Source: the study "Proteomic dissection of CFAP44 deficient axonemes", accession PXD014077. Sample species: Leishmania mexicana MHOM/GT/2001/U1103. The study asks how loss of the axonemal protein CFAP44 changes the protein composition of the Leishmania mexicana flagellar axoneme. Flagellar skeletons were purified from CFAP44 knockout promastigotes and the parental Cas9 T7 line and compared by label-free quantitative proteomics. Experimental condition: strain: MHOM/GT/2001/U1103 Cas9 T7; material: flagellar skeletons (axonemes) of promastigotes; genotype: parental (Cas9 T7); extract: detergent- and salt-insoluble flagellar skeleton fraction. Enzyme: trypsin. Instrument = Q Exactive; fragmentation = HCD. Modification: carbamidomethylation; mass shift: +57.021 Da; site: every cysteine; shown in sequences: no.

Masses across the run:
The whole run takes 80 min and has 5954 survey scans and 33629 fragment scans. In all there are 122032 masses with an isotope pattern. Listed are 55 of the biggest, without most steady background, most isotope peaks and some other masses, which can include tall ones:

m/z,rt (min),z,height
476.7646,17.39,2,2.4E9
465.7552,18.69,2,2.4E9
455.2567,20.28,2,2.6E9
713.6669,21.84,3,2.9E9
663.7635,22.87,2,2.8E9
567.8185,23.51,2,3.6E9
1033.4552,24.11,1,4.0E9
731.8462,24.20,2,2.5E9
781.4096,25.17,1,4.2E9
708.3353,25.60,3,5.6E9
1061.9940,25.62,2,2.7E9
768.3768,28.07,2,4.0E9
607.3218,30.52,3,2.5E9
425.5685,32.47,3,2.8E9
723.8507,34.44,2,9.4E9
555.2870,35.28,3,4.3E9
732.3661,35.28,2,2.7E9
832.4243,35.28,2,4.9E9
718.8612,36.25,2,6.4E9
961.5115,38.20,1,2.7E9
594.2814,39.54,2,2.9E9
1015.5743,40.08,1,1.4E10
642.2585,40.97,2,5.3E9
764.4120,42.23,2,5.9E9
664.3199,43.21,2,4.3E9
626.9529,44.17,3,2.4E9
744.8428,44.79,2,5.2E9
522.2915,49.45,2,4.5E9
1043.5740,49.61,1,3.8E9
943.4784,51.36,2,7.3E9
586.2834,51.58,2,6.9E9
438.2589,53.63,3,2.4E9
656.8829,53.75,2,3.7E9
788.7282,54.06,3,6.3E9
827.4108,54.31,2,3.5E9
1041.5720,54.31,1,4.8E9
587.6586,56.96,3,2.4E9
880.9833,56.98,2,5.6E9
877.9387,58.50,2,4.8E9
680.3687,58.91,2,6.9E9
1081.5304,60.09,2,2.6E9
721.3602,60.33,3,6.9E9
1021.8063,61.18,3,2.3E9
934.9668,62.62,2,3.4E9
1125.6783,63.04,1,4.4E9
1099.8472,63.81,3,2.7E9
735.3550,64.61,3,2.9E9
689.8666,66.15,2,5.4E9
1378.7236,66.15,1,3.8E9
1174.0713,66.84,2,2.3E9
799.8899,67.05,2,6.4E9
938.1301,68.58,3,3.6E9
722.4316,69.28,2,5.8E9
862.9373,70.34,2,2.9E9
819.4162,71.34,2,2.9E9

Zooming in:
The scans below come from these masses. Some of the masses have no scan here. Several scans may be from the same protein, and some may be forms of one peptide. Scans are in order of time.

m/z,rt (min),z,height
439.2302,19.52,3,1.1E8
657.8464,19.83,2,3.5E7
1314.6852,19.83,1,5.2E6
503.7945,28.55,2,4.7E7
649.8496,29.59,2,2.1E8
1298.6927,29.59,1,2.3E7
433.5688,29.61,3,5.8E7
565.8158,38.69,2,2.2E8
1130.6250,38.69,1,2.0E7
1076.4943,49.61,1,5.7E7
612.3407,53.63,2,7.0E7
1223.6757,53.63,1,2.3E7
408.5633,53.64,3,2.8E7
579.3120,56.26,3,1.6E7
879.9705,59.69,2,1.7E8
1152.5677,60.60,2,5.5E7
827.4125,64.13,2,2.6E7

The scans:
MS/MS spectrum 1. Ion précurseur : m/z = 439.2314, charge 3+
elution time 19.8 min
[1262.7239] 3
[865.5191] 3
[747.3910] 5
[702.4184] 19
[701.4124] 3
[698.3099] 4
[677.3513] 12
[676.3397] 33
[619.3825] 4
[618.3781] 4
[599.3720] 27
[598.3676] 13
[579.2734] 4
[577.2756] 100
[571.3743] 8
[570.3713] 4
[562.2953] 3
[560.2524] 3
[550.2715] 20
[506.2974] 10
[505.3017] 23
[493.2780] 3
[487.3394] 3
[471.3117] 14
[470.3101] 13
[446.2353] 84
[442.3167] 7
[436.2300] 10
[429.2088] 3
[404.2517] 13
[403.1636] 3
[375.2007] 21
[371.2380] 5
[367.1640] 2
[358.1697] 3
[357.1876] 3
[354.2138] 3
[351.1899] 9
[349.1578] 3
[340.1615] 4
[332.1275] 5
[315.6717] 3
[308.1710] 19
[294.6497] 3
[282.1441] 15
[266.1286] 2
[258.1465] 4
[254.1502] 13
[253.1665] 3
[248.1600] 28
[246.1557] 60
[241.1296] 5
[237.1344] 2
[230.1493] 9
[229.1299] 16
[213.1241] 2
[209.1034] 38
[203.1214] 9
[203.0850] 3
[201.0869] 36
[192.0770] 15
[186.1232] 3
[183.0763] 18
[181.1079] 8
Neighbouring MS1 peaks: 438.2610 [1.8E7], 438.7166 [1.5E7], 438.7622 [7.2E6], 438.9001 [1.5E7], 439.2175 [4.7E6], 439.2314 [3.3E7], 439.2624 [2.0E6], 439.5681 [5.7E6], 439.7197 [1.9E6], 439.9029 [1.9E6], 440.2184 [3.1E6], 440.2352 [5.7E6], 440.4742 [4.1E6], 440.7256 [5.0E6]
Assigned peaks: 248.1600 is y2+ +TK, 404.2517 is y4+ +GV, 505.3017 is y5+ +T, 618.3781 is y6+ +I, 209.1034 is b2+ +AH, 308.1710 is b3+ +V, 436.2300 is b4+ +Q, 550.2715 is b5+ +N, 349.1578 is b6++ +M(ox), 230.1493 is y2-H2O+, 181.1079 is a2+, 258.1465 is int TGV, 619.3825 is y6+ iso1
Best hit: AHVQNM(ox)ITGVTK isolated at M+1 (confidence 99%)
Source protein: Putative 60S ribosomal protein L9 (LMXM_21_1050, E9AV89)

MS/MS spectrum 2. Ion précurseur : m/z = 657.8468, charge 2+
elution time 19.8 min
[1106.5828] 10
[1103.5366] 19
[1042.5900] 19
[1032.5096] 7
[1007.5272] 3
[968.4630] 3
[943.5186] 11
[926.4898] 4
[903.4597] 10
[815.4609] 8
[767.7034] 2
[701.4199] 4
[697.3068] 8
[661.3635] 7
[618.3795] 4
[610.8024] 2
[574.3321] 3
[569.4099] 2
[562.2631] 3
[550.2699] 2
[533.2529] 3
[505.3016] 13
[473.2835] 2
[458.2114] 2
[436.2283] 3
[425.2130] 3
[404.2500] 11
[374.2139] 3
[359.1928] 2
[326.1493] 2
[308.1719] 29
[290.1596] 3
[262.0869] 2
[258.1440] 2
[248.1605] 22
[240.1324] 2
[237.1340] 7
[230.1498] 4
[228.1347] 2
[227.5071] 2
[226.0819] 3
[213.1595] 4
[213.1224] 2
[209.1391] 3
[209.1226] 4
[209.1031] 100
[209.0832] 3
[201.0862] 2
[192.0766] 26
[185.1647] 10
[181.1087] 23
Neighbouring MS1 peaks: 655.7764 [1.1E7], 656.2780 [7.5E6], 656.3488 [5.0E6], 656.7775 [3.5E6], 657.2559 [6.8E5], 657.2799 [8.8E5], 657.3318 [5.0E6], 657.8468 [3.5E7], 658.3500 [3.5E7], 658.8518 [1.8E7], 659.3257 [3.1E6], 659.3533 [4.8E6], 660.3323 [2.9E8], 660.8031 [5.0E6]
Assigned peaks: 248.1605 is y2+ +TK, 404.2500 is y4+ +GV, 505.3016 is y5+ +T, 618.3795 is y6+ +I, 1007.5272 is y9+ +QNM(ox), 1106.5828 is y10+ +V, 209.1031 is b2+ +AH, 308.1719 is b3+ +V, 436.2283 is b4+ +Q, 550.2699 is b5+ +N, 697.3068 is b6+ +M(ox), 968.4630 is b9+ +ITG, 230.1498 is y2-H2O+, 701.4199 is y7-CH4SO+, 374.2139 is y7-H2O++, 815.4609 is y8-CH4SO+, 943.5186 is y9-CH4SO+, 1042.5900 is y10-CH4SO+, 290.1596 is b3-H2O+, 533.2529 is b5-NH3+, 181.1087 is a2+, 209.1391 is int HV-CO, 228.1347 is int VQ, 237.1340 is int HV, 240.1324 is int TGV-H2O, 258.1440 is int TGV, 262.0869 is int NM(ox), 359.1928 is int TGVT
Best hit: AHVQNM(ox)ITGVTK (confidence 99%)
Source protein: Putative 60S ribosomal protein L9 (LMXM_21_1050, E9AV89)

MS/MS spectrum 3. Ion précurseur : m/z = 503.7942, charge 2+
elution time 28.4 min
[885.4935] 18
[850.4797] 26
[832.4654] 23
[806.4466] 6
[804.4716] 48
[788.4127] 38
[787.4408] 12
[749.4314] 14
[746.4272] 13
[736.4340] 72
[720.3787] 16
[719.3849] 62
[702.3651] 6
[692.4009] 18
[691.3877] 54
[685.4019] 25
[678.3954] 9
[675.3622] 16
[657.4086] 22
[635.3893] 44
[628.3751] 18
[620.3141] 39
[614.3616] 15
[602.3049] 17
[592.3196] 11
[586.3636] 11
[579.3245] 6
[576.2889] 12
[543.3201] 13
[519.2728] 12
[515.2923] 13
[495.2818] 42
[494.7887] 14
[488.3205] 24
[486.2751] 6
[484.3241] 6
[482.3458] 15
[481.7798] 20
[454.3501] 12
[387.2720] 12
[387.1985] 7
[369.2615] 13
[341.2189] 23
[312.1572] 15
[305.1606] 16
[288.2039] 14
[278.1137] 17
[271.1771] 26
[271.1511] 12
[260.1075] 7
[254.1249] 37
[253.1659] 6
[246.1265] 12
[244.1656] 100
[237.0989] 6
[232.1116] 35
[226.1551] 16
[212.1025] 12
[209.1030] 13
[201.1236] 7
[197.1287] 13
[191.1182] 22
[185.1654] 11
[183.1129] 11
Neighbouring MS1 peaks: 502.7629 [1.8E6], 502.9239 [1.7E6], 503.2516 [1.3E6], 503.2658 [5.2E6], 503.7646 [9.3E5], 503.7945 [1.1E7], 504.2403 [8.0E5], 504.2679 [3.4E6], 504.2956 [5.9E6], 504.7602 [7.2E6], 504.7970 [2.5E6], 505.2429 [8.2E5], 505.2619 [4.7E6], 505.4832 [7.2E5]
Assigned peaks: 288.2039 is y2+ +IR, 387.2720 is y3+ +V, 488.3205 is y4+ +T, 635.3893 is y5+ +F, 736.4340 is y6+ +T, 271.1511 is b2+ +NR, 519.2728 is b4+ +TF, 620.3141 is b5+ +T, 719.3849 is b6+ +V, 832.4654 is b7+ +I, 271.1771 is y2-NH3+, 369.2615 is y3-H2O+, 254.1249 is b2-NH3+, 602.3049 is b5-H2O+, 702.3651 is b6-NH3+, 592.3196 is a5+, 691.3877 is a6+, 804.4716 is a7+, 494.7887 is p-H2O++, 495.2818 is p-NH3++
Best hit: NRTFTVIR (confidence 99%)
Source protein: Putative 60S ribosomal protein L9 (LMXM_21_1050, E9AV89)

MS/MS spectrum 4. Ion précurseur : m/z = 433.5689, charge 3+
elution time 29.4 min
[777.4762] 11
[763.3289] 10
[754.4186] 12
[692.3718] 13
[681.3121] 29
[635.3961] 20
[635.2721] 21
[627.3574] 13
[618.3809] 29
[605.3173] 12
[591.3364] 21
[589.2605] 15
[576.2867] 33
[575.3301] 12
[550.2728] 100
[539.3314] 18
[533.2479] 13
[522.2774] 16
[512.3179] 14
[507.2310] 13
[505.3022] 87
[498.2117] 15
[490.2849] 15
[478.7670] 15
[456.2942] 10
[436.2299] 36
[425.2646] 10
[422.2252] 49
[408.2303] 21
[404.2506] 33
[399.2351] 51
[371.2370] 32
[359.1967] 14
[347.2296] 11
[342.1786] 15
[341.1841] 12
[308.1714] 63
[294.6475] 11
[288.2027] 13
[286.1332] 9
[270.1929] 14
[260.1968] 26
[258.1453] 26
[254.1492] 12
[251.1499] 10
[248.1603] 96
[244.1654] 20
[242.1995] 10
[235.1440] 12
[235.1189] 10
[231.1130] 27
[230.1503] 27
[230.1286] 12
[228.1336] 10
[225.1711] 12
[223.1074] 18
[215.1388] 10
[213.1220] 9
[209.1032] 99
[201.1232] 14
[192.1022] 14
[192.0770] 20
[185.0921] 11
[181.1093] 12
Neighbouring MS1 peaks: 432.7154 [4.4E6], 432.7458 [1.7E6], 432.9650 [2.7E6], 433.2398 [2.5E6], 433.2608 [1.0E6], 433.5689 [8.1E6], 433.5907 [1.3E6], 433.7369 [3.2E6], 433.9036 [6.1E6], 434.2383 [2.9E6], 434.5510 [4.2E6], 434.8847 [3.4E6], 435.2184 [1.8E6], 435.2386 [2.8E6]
Relative to scan 2, this peptide measures about 15.99 Da lighter. Recurring here: that scan's b2+, b3+, b4+, b5+, y2+, y4+, y5+ and y6+. Shifted by that mass: scan 2's b6+ to 681.3121.
Assigned peaks: 248.1603 is y2+ +TK, 347.2296 is y3+ +V, 404.2506 is y4+ +G, 505.3022 is y5+ +T, 618.3809 is y6+ +I, 209.1032 is b2+ +AH, 308.1714 is b3+ +V, 436.2299 is b4+ +Q, 550.2728 is b5+ +N, 681.3121 is b6+ +M, 230.1503 is y2-H2O+, 605.3173 is y11-H2O++, 533.2479 is b5-NH3+, 181.1093 is a2+, 522.2774 is a5+, 201.1232 is int VT, 215.1388 is int IT, 228.1336 is int VQ, 258.1453 is int TGV, 342.1786 is int VQN
Best hit: AHVQNMITGVTK (confidence 99%)
Source protein: Putative 60S ribosomal protein L9 (LMXM_21_1050, E9AV89)

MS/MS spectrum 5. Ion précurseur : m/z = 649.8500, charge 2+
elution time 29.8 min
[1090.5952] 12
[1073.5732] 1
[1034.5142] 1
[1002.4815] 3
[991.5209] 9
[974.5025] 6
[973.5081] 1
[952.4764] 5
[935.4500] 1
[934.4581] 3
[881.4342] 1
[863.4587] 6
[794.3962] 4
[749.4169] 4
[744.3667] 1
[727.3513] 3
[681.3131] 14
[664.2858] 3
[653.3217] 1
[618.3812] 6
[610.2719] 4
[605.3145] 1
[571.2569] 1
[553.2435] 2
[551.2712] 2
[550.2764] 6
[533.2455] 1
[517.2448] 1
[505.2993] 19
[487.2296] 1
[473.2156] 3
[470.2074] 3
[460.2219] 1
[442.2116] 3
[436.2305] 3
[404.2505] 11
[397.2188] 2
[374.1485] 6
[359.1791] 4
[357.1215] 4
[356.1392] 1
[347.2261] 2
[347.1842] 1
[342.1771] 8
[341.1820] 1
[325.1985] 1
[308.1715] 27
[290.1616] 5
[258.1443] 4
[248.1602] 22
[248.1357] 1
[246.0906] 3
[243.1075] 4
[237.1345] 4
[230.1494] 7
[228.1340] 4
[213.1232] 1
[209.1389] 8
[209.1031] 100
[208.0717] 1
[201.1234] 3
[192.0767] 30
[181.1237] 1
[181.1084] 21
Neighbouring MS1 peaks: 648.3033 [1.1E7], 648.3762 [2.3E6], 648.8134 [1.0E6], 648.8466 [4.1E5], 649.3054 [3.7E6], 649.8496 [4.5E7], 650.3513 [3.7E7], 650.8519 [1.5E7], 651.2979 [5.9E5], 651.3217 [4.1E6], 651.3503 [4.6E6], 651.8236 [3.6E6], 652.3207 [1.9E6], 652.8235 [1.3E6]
The same neutral mass as scan 4, at another charge and at about the same time. Recurring here: scan 4's b4+, b5+, b6+, y2+, y3+, y4+, y5+ and y6+.
Assigned peaks: 248.1602 is y2+ +TK, 347.2261 is y3+ +V, 404.2505 is y4+ +G, 505.2993 is y5+ +T, 618.3812 is y6+ +I, 749.4169 is y7+ +M, 863.4587 is y8+ +N, 991.5209 is y9+ +Q, 1090.5952 is y10+ +V, 209.1031 is b2+ +AH, 308.1715 is b3+ +V, 436.2305 is b4+ +Q, 550.2764 is b5+ +N, 681.3131 is b6+ +M, 794.3962 is b7+ +I, 952.4764 is b9+ +TG, 230.1494 is y2-H2O+, 973.5081 is y9-H2O+, 974.5025 is y9-NH3+, 1073.5732 is y10-NH3+, 290.1616 is b3-H2O+, 533.2455 is b5-NH3+, 664.2858 is b6-NH3+, 934.4581 is b9-H2O+, 935.4500 is b9-NH3+, 1034.5142 is b10-NH3+, 181.1084 is a2+, 653.3217 is a6+, 201.1234 is int VT, 209.1389 is int HV-CO, 228.1340 is int VQ, 237.1345 is int HV, 243.1075 is int QN, 246.0906 is int NM, 258.1443 is int TGV, 342.1771 is int VQN, 374.1485 is int QNM, 460.2219 is int NMIT, 473.2156 is int VQNM, 487.2296 is int QNMI
Best hit: AHVQNMITGVTK (confidence 99%)
Source protein: Putative 60S ribosomal protein L9 (LMXM_21_1050, E9AV89)

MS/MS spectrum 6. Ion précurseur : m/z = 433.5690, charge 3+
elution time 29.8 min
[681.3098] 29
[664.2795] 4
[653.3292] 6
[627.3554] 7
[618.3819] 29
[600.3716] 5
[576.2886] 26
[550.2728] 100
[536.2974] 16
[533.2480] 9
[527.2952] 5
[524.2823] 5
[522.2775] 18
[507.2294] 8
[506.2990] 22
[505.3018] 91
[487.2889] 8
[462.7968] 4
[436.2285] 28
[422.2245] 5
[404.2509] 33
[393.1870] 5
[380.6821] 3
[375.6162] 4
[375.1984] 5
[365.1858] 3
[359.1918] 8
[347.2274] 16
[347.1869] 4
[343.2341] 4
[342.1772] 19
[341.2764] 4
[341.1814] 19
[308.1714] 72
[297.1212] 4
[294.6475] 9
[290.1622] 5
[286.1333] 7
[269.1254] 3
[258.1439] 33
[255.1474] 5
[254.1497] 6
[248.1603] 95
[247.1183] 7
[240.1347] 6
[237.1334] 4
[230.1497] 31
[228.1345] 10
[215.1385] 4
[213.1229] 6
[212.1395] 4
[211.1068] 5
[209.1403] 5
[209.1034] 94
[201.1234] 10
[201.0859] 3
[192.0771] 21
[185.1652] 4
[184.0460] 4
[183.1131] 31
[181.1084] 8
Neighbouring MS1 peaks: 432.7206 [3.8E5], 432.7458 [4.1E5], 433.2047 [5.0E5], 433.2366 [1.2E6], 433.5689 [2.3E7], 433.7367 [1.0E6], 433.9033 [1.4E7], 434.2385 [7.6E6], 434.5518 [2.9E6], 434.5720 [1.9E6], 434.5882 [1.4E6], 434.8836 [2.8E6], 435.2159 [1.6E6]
The same neutral mass as scan 5, in a different charge state and at about the same time. Recurring here: that scan's b4+, b5+, b6+, y2+, y3+, y4+, y5+ and y6+.
Assigned peaks: 248.1603 is y2+ +TK, 347.2274 is y3+ +V, 404.2509 is y4+ +G, 505.3018 is y5+ +T, 618.3819 is y6+ +I, 209.1034 is b2+ +AH, 308.1714 is b3+ +V, 436.2285 is b4+ +Q, 550.2728 is b5+ +N, 681.3098 is b6+ +M, 230.1497 is y2-H2O+, 487.2889 is y5-H2O+, 600.3716 is y6-H2O+, 290.1622 is b3-H2O+, 533.2480 is b5-NH3+, 664.2795 is b6-NH3+, 181.1084 is a2+, 522.2775 is a5+, 183.1131 is int VT-H2O, 201.1234 is int VT, 209.1403 is int HV-CO, 215.1385 is int IT, 228.1345 is int VQ, 237.1334 is int HV, 240.1347 is int TGV-H2O, 258.1439 is int TGV, 342.1772 is int VQN, 359.1918 is int TGVT
Best hit: AHVQNMITGVTK (confidence 99%)
Source protein: Putative 60S ribosomal protein L9 (LMXM_21_1050, E9AV89)

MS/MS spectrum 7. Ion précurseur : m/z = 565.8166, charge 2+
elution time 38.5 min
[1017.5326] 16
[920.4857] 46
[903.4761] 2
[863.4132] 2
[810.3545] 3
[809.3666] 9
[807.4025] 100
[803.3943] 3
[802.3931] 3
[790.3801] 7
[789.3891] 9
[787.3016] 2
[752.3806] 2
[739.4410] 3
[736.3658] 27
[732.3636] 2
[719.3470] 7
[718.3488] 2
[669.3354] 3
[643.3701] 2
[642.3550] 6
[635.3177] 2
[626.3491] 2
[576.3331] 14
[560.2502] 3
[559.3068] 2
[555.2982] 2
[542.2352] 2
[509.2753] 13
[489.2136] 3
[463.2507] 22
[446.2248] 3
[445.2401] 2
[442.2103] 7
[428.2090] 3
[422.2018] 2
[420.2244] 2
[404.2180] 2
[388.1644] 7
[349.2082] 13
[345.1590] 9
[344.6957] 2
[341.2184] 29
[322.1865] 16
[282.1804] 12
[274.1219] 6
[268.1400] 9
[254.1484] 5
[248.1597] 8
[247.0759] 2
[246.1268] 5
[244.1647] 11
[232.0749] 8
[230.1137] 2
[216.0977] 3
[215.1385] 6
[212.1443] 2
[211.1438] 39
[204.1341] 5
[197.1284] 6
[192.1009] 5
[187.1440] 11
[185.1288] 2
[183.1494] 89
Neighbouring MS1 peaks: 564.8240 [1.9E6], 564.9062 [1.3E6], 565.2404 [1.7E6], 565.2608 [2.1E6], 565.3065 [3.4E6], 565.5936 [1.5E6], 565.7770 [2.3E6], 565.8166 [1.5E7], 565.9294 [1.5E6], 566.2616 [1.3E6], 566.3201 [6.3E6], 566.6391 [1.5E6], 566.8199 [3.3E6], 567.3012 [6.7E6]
Assigned peaks: 248.1597 is y2+ +TK, 349.2082 is y3+ +T, 463.2507 is y4+ +N, 576.3331 is y5+ +L, 736.3658 is y6+ +C, 807.4025 is y7+ +A, 920.4857 is y8+ +I, 1017.5326 is y9+ +P, 509.2753 is y9++, 211.1438 is b2+ +IP, 555.2982 is b5+ +IAC, 445.2401 is y4-H2O+, 446.2248 is y4-NH3+, 559.3068 is y5-NH3+, 718.3488 is y6-H2O+, 789.3891 is y7-H2O+, 790.3801 is y7-NH3+, 183.1494 is a2+, 185.1288 is int IA, 216.0977 is int NT, 232.0749 is int AC, 246.1268 is int CL-CO, 274.1219 is int CL, 282.1804 is int PIA, 345.1590 is int IAC, 388.1644 is int CLN, 442.2103 is int PIAC, 489.2136 is int CLNT, 669.3354 is int PIACLN
Best hit: IPIACLNTTK (confidence 99%)
Source protein: Putative 60S ribosomal protein L9 (LMXM_21_1050, E9AV89)

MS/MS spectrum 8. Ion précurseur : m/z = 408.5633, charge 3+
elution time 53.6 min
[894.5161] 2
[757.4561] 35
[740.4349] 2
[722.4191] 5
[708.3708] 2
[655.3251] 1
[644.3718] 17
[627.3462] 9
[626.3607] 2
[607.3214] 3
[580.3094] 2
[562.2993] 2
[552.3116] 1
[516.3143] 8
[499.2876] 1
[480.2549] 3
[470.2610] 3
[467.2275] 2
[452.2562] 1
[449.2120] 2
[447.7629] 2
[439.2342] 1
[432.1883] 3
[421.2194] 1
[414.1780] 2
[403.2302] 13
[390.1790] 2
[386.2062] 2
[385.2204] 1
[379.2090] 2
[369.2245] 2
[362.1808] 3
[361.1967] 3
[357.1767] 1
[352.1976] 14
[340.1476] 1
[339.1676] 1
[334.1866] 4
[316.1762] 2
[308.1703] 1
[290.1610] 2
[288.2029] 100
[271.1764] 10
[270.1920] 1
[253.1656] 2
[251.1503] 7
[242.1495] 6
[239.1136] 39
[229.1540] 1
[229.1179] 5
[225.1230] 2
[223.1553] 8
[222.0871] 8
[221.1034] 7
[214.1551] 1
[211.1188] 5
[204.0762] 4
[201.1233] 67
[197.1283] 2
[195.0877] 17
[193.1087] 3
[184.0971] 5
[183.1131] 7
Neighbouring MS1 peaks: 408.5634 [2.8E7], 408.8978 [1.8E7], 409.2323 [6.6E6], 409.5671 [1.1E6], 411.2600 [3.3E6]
Assigned peaks: 288.2029 is y2+ +LR, 403.2302 is y3+ +D, 516.3143 is y4+ +L, 644.3718 is y5+ +Q, 757.4561 is y6+ +L, 894.5161 is y7+ +H, 447.7629 is y7++, 229.1179 is b2+ +DL, 467.2275 is b4+ +TH, 580.3094 is b5+ +L, 708.3708 is b6+ +Q, 270.1920 is y2-H2O+, 271.1764 is y2-NH3+, 385.2204 is y3-H2O+, 386.2062 is y3-NH3+, 499.2876 is y4-NH3+, 626.3607 is y5-H2O+, 627.3462 is y5-NH3+, 740.4349 is y6-NH3+, 449.2120 is b4-H2O+, 562.2993 is b5-H2O+, 201.1233 is a2+, 552.3116 is a5+, 211.1188 is int TH-CO, 214.1551 is int LQ-CO, 221.1034 is int TH-H2O, 223.1553 is int HL-CO, 239.1136 is int TH, 242.1495 is int LQ, 251.1503 is int HL, 334.1866 is int LTH-H2O, 352.1976 is int LTH, 357.1767 is int QLD, 379.2090 is int HLQ, 470.2610 is int LQLD, 480.2549 is int THLQ
Best hit: DLTHLQLDLR (confidence 99%)
Source protein: Putative 60S ribosomal protein L9 (LMXM_21_1050, E9AV89)

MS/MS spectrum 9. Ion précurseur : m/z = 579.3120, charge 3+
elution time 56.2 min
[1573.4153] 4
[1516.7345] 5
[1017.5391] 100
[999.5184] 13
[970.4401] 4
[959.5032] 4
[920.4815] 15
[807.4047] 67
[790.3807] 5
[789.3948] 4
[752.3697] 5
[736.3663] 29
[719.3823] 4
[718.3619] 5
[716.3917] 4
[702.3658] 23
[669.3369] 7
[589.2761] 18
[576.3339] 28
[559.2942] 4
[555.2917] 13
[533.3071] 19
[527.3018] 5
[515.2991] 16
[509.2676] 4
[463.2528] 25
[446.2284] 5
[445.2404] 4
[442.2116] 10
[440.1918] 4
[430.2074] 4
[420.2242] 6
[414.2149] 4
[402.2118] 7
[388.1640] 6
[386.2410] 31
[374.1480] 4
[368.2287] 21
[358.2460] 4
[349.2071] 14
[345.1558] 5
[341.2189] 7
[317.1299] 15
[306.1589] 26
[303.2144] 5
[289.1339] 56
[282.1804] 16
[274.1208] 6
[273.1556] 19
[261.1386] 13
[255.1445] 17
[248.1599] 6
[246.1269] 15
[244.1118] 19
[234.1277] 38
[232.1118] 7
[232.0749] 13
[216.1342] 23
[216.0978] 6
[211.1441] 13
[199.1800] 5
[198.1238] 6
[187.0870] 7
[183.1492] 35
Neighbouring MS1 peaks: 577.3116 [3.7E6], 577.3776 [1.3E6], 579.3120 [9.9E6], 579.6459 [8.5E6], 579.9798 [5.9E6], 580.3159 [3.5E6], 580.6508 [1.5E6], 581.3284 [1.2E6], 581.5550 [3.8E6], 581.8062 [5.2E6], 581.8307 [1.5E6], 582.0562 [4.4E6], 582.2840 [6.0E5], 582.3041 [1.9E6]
Against scan 7, this peptide measures about 605.30 Da heavier. Recurring here: that scan's y3+, y4+, y5+, y6+, y7+, y8+, y9+ and y9++.
Assigned peaks: 248.1599 is y2+ +TK, 349.2071 is y3+ +T, 463.2528 is y4+ +N, 576.3339 is y5+ +L, 736.3663 is y6+ +C, 807.4047 is y7+ +A, 920.4815 is y8+ +I, 1017.5391 is y9+ +P, 509.2676 is y9++, 719.3823 is b6+, 445.2404 is y4-H2O+, 446.2284 is y4-NH3+, 718.3619 is y6-H2O+, 789.3948 is y7-H2O+, 790.3807 is y7-NH3+, 999.5184 is y9-H2O+, 589.2761 is b5-NH3+, 702.3658 is b6-NH3+, 306.1589 is a2+, 183.1492 is int IP-CO, 198.1238 is int SK-H2O, 211.1441 is int IP, 216.0978 is int NT, 216.1342 is int SK, 232.0749 is int AC, 246.1269 is int CL-CO, 255.1445 is int GSK-H2O, 273.1556 is int GSK, 274.1208 is int CL, 282.1804 is int PIA, 345.1558 is int IAC, 386.2410 is int GSKI, 388.1640 is int CLN, 420.2242 is int FGSK, 442.2116 is int PIAC, 555.2917 is int PIACL, 669.3369 is int PIACLN
Best hit: WFGSKIPIACLNTTK (confidence 99%)
Source protein: Putative 60S ribosomal protein L9 (LMXM_21_1050, E9AV89)

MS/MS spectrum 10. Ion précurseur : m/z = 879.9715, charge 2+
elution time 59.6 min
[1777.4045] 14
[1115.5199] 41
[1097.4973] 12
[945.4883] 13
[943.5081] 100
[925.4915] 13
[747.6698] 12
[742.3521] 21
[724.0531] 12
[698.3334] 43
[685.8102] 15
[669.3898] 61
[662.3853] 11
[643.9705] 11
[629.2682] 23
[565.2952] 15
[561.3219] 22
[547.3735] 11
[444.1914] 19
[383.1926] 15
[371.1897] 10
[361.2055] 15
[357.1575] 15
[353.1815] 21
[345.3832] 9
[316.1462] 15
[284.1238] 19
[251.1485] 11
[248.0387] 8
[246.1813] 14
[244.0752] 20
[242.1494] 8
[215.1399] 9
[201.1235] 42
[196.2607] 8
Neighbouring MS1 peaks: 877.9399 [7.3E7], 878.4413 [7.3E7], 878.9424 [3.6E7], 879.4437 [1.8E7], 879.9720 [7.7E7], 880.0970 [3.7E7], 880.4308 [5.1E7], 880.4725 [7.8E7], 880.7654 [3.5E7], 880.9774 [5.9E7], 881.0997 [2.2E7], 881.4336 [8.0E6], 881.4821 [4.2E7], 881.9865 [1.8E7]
Assigned peaks: 246.1813 is y2+ +VK, 361.2055 is y3+ +D, 561.3219 is y5+ +TV, 943.5081 is y9+, 201.1235 is b2+ +SL, 925.4915 is y9-H2O+, 444.1914 is b4-H2O+, 284.1238 is int PEG, 383.1926 is int PEGV
Best hit: SLCTLQIPEGVTVDVK (confidence 90%)
Source protein: Putative 60S ribosomal protein L9 (LMXM_21_1050, E9AV89)

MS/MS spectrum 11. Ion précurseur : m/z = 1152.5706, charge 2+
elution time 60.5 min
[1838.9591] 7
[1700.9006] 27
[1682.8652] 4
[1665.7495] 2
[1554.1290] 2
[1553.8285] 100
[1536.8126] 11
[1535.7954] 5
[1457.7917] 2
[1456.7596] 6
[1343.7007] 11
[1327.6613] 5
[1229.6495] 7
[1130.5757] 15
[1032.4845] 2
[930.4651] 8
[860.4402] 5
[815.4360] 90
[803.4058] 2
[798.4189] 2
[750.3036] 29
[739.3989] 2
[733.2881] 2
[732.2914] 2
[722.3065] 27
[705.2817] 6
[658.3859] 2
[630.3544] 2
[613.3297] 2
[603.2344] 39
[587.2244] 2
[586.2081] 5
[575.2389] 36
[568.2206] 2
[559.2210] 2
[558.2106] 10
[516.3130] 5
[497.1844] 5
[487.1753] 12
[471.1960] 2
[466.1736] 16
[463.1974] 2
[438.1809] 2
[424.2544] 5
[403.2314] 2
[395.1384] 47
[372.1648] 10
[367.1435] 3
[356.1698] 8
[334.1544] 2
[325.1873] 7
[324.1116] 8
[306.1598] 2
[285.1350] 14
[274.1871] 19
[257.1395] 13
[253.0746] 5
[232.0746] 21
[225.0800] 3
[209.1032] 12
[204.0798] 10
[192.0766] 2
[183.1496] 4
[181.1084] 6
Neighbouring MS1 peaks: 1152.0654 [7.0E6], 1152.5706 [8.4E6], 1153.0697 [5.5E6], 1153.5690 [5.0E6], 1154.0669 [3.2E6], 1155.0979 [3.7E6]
Assigned peaks: 274.1871 is y2+ +VR, 403.2314 is y3+ +E, 516.3130 is y4+ +I, 630.3544 is y5+ +N, 815.4360 is y7+ +GQ, 930.4651 is y8+ +D, 1130.5757 is y10+ +SL, 1229.6495 is y11+ +V, 1343.7007 is y12+ +N, 1456.7596 is y13+ +I, 1553.8285 is y14+ +P, 1700.9006 is y15+ +F, 232.0746 is b2+ +CA, 395.1384 is b3+ +Y, 466.1736 is b4+ +A, 603.2344 is b5+ +H, 750.3036 is b6+ +F, 613.3297 is y5-NH3+, 798.4189 is y7-NH3+, 1536.8126 is y14-NH3+, 732.2914 is b6-H2O+, 204.0798 is a2+, 367.1435 is a3+, 438.1809 is a4+, 575.2389 is a5+, 722.3065 is a6+, 181.1084 is int AH-CO, 209.1032 is int AH, 257.1395 is int HF-CO, 285.1350 is int HF, 325.1873 is int PIN, 356.1698 is int AHF, 372.1648 is int YAH, 424.2544 is int PINV, 733.2881 is b6-H2O+ iso1
Best hit: CAYAHFPINVSLDGQNIEVR isolated at M+1 (confidence 99%)
Source protein: Putative 60S ribosomal protein L9 (LMXM_21_1050, E9AV89)

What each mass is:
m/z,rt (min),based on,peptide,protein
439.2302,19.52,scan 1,AHVQNM(ox)ITGVTK isolated at M+1,Putative 60S ribosomal protein L9 (E9AV89)
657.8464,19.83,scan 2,AHVQNM(ox)ITGVTK,Putative 60S ribosomal protein L9 (E9AV89)
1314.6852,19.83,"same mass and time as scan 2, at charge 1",AHVQNM(ox)ITGVTK,Putative 60S ribosomal protein L9 (E9AV89)
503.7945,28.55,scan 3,NRTFTVIR,Putative 60S ribosomal protein L9 (E9AV89)
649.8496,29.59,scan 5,AHVQNMITGVTK,Putative 60S ribosomal protein L9 (E9AV89)
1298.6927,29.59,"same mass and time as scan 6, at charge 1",AHVQNMITGVTK,Putative 60S ribosomal protein L9 (E9AV89)
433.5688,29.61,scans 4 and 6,AHVQNMITGVTK,Putative 60S ribosomal protein L9 (E9AV89)
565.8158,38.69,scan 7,IPIACLNTTK,Putative 60S ribosomal protein L9 (E9AV89)
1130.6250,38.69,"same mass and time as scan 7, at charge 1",IPIACLNTTK,Putative 60S ribosomal protein L9 (E9AV89)
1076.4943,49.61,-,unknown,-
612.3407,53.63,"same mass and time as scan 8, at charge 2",DLTHLQLDLR,Putative 60S ribosomal protein L9 (E9AV89)
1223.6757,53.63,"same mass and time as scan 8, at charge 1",DLTHLQLDLR,Putative 60S ribosomal protein L9 (E9AV89)
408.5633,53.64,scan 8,DLTHLQLDLR,Putative 60S ribosomal protein L9 (E9AV89)
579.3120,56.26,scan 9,WFGSKIPIACLNTTK,Putative 60S ribosomal protein L9 (E9AV89)
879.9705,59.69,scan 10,SLCTLQIPEGVTVDVK,Putative 60S ribosomal protein L9 (E9AV89)
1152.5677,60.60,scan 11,CAYAHFPINVSLDGQNIEVR isolated at M+1,Putative 60S ribosomal protein L9 (E9AV89)
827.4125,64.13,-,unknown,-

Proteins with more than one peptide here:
- Scans 1, 2, 3, 4, 5, 6, 7, 8, 9, 10 and 11: 7 peptides of Putative 60S ribosomal protein L9 (LMXM_21_1050, E9AV89). These scans cover residues 6-21, 37-46, 51-85 and 93-112 of its 190 residues.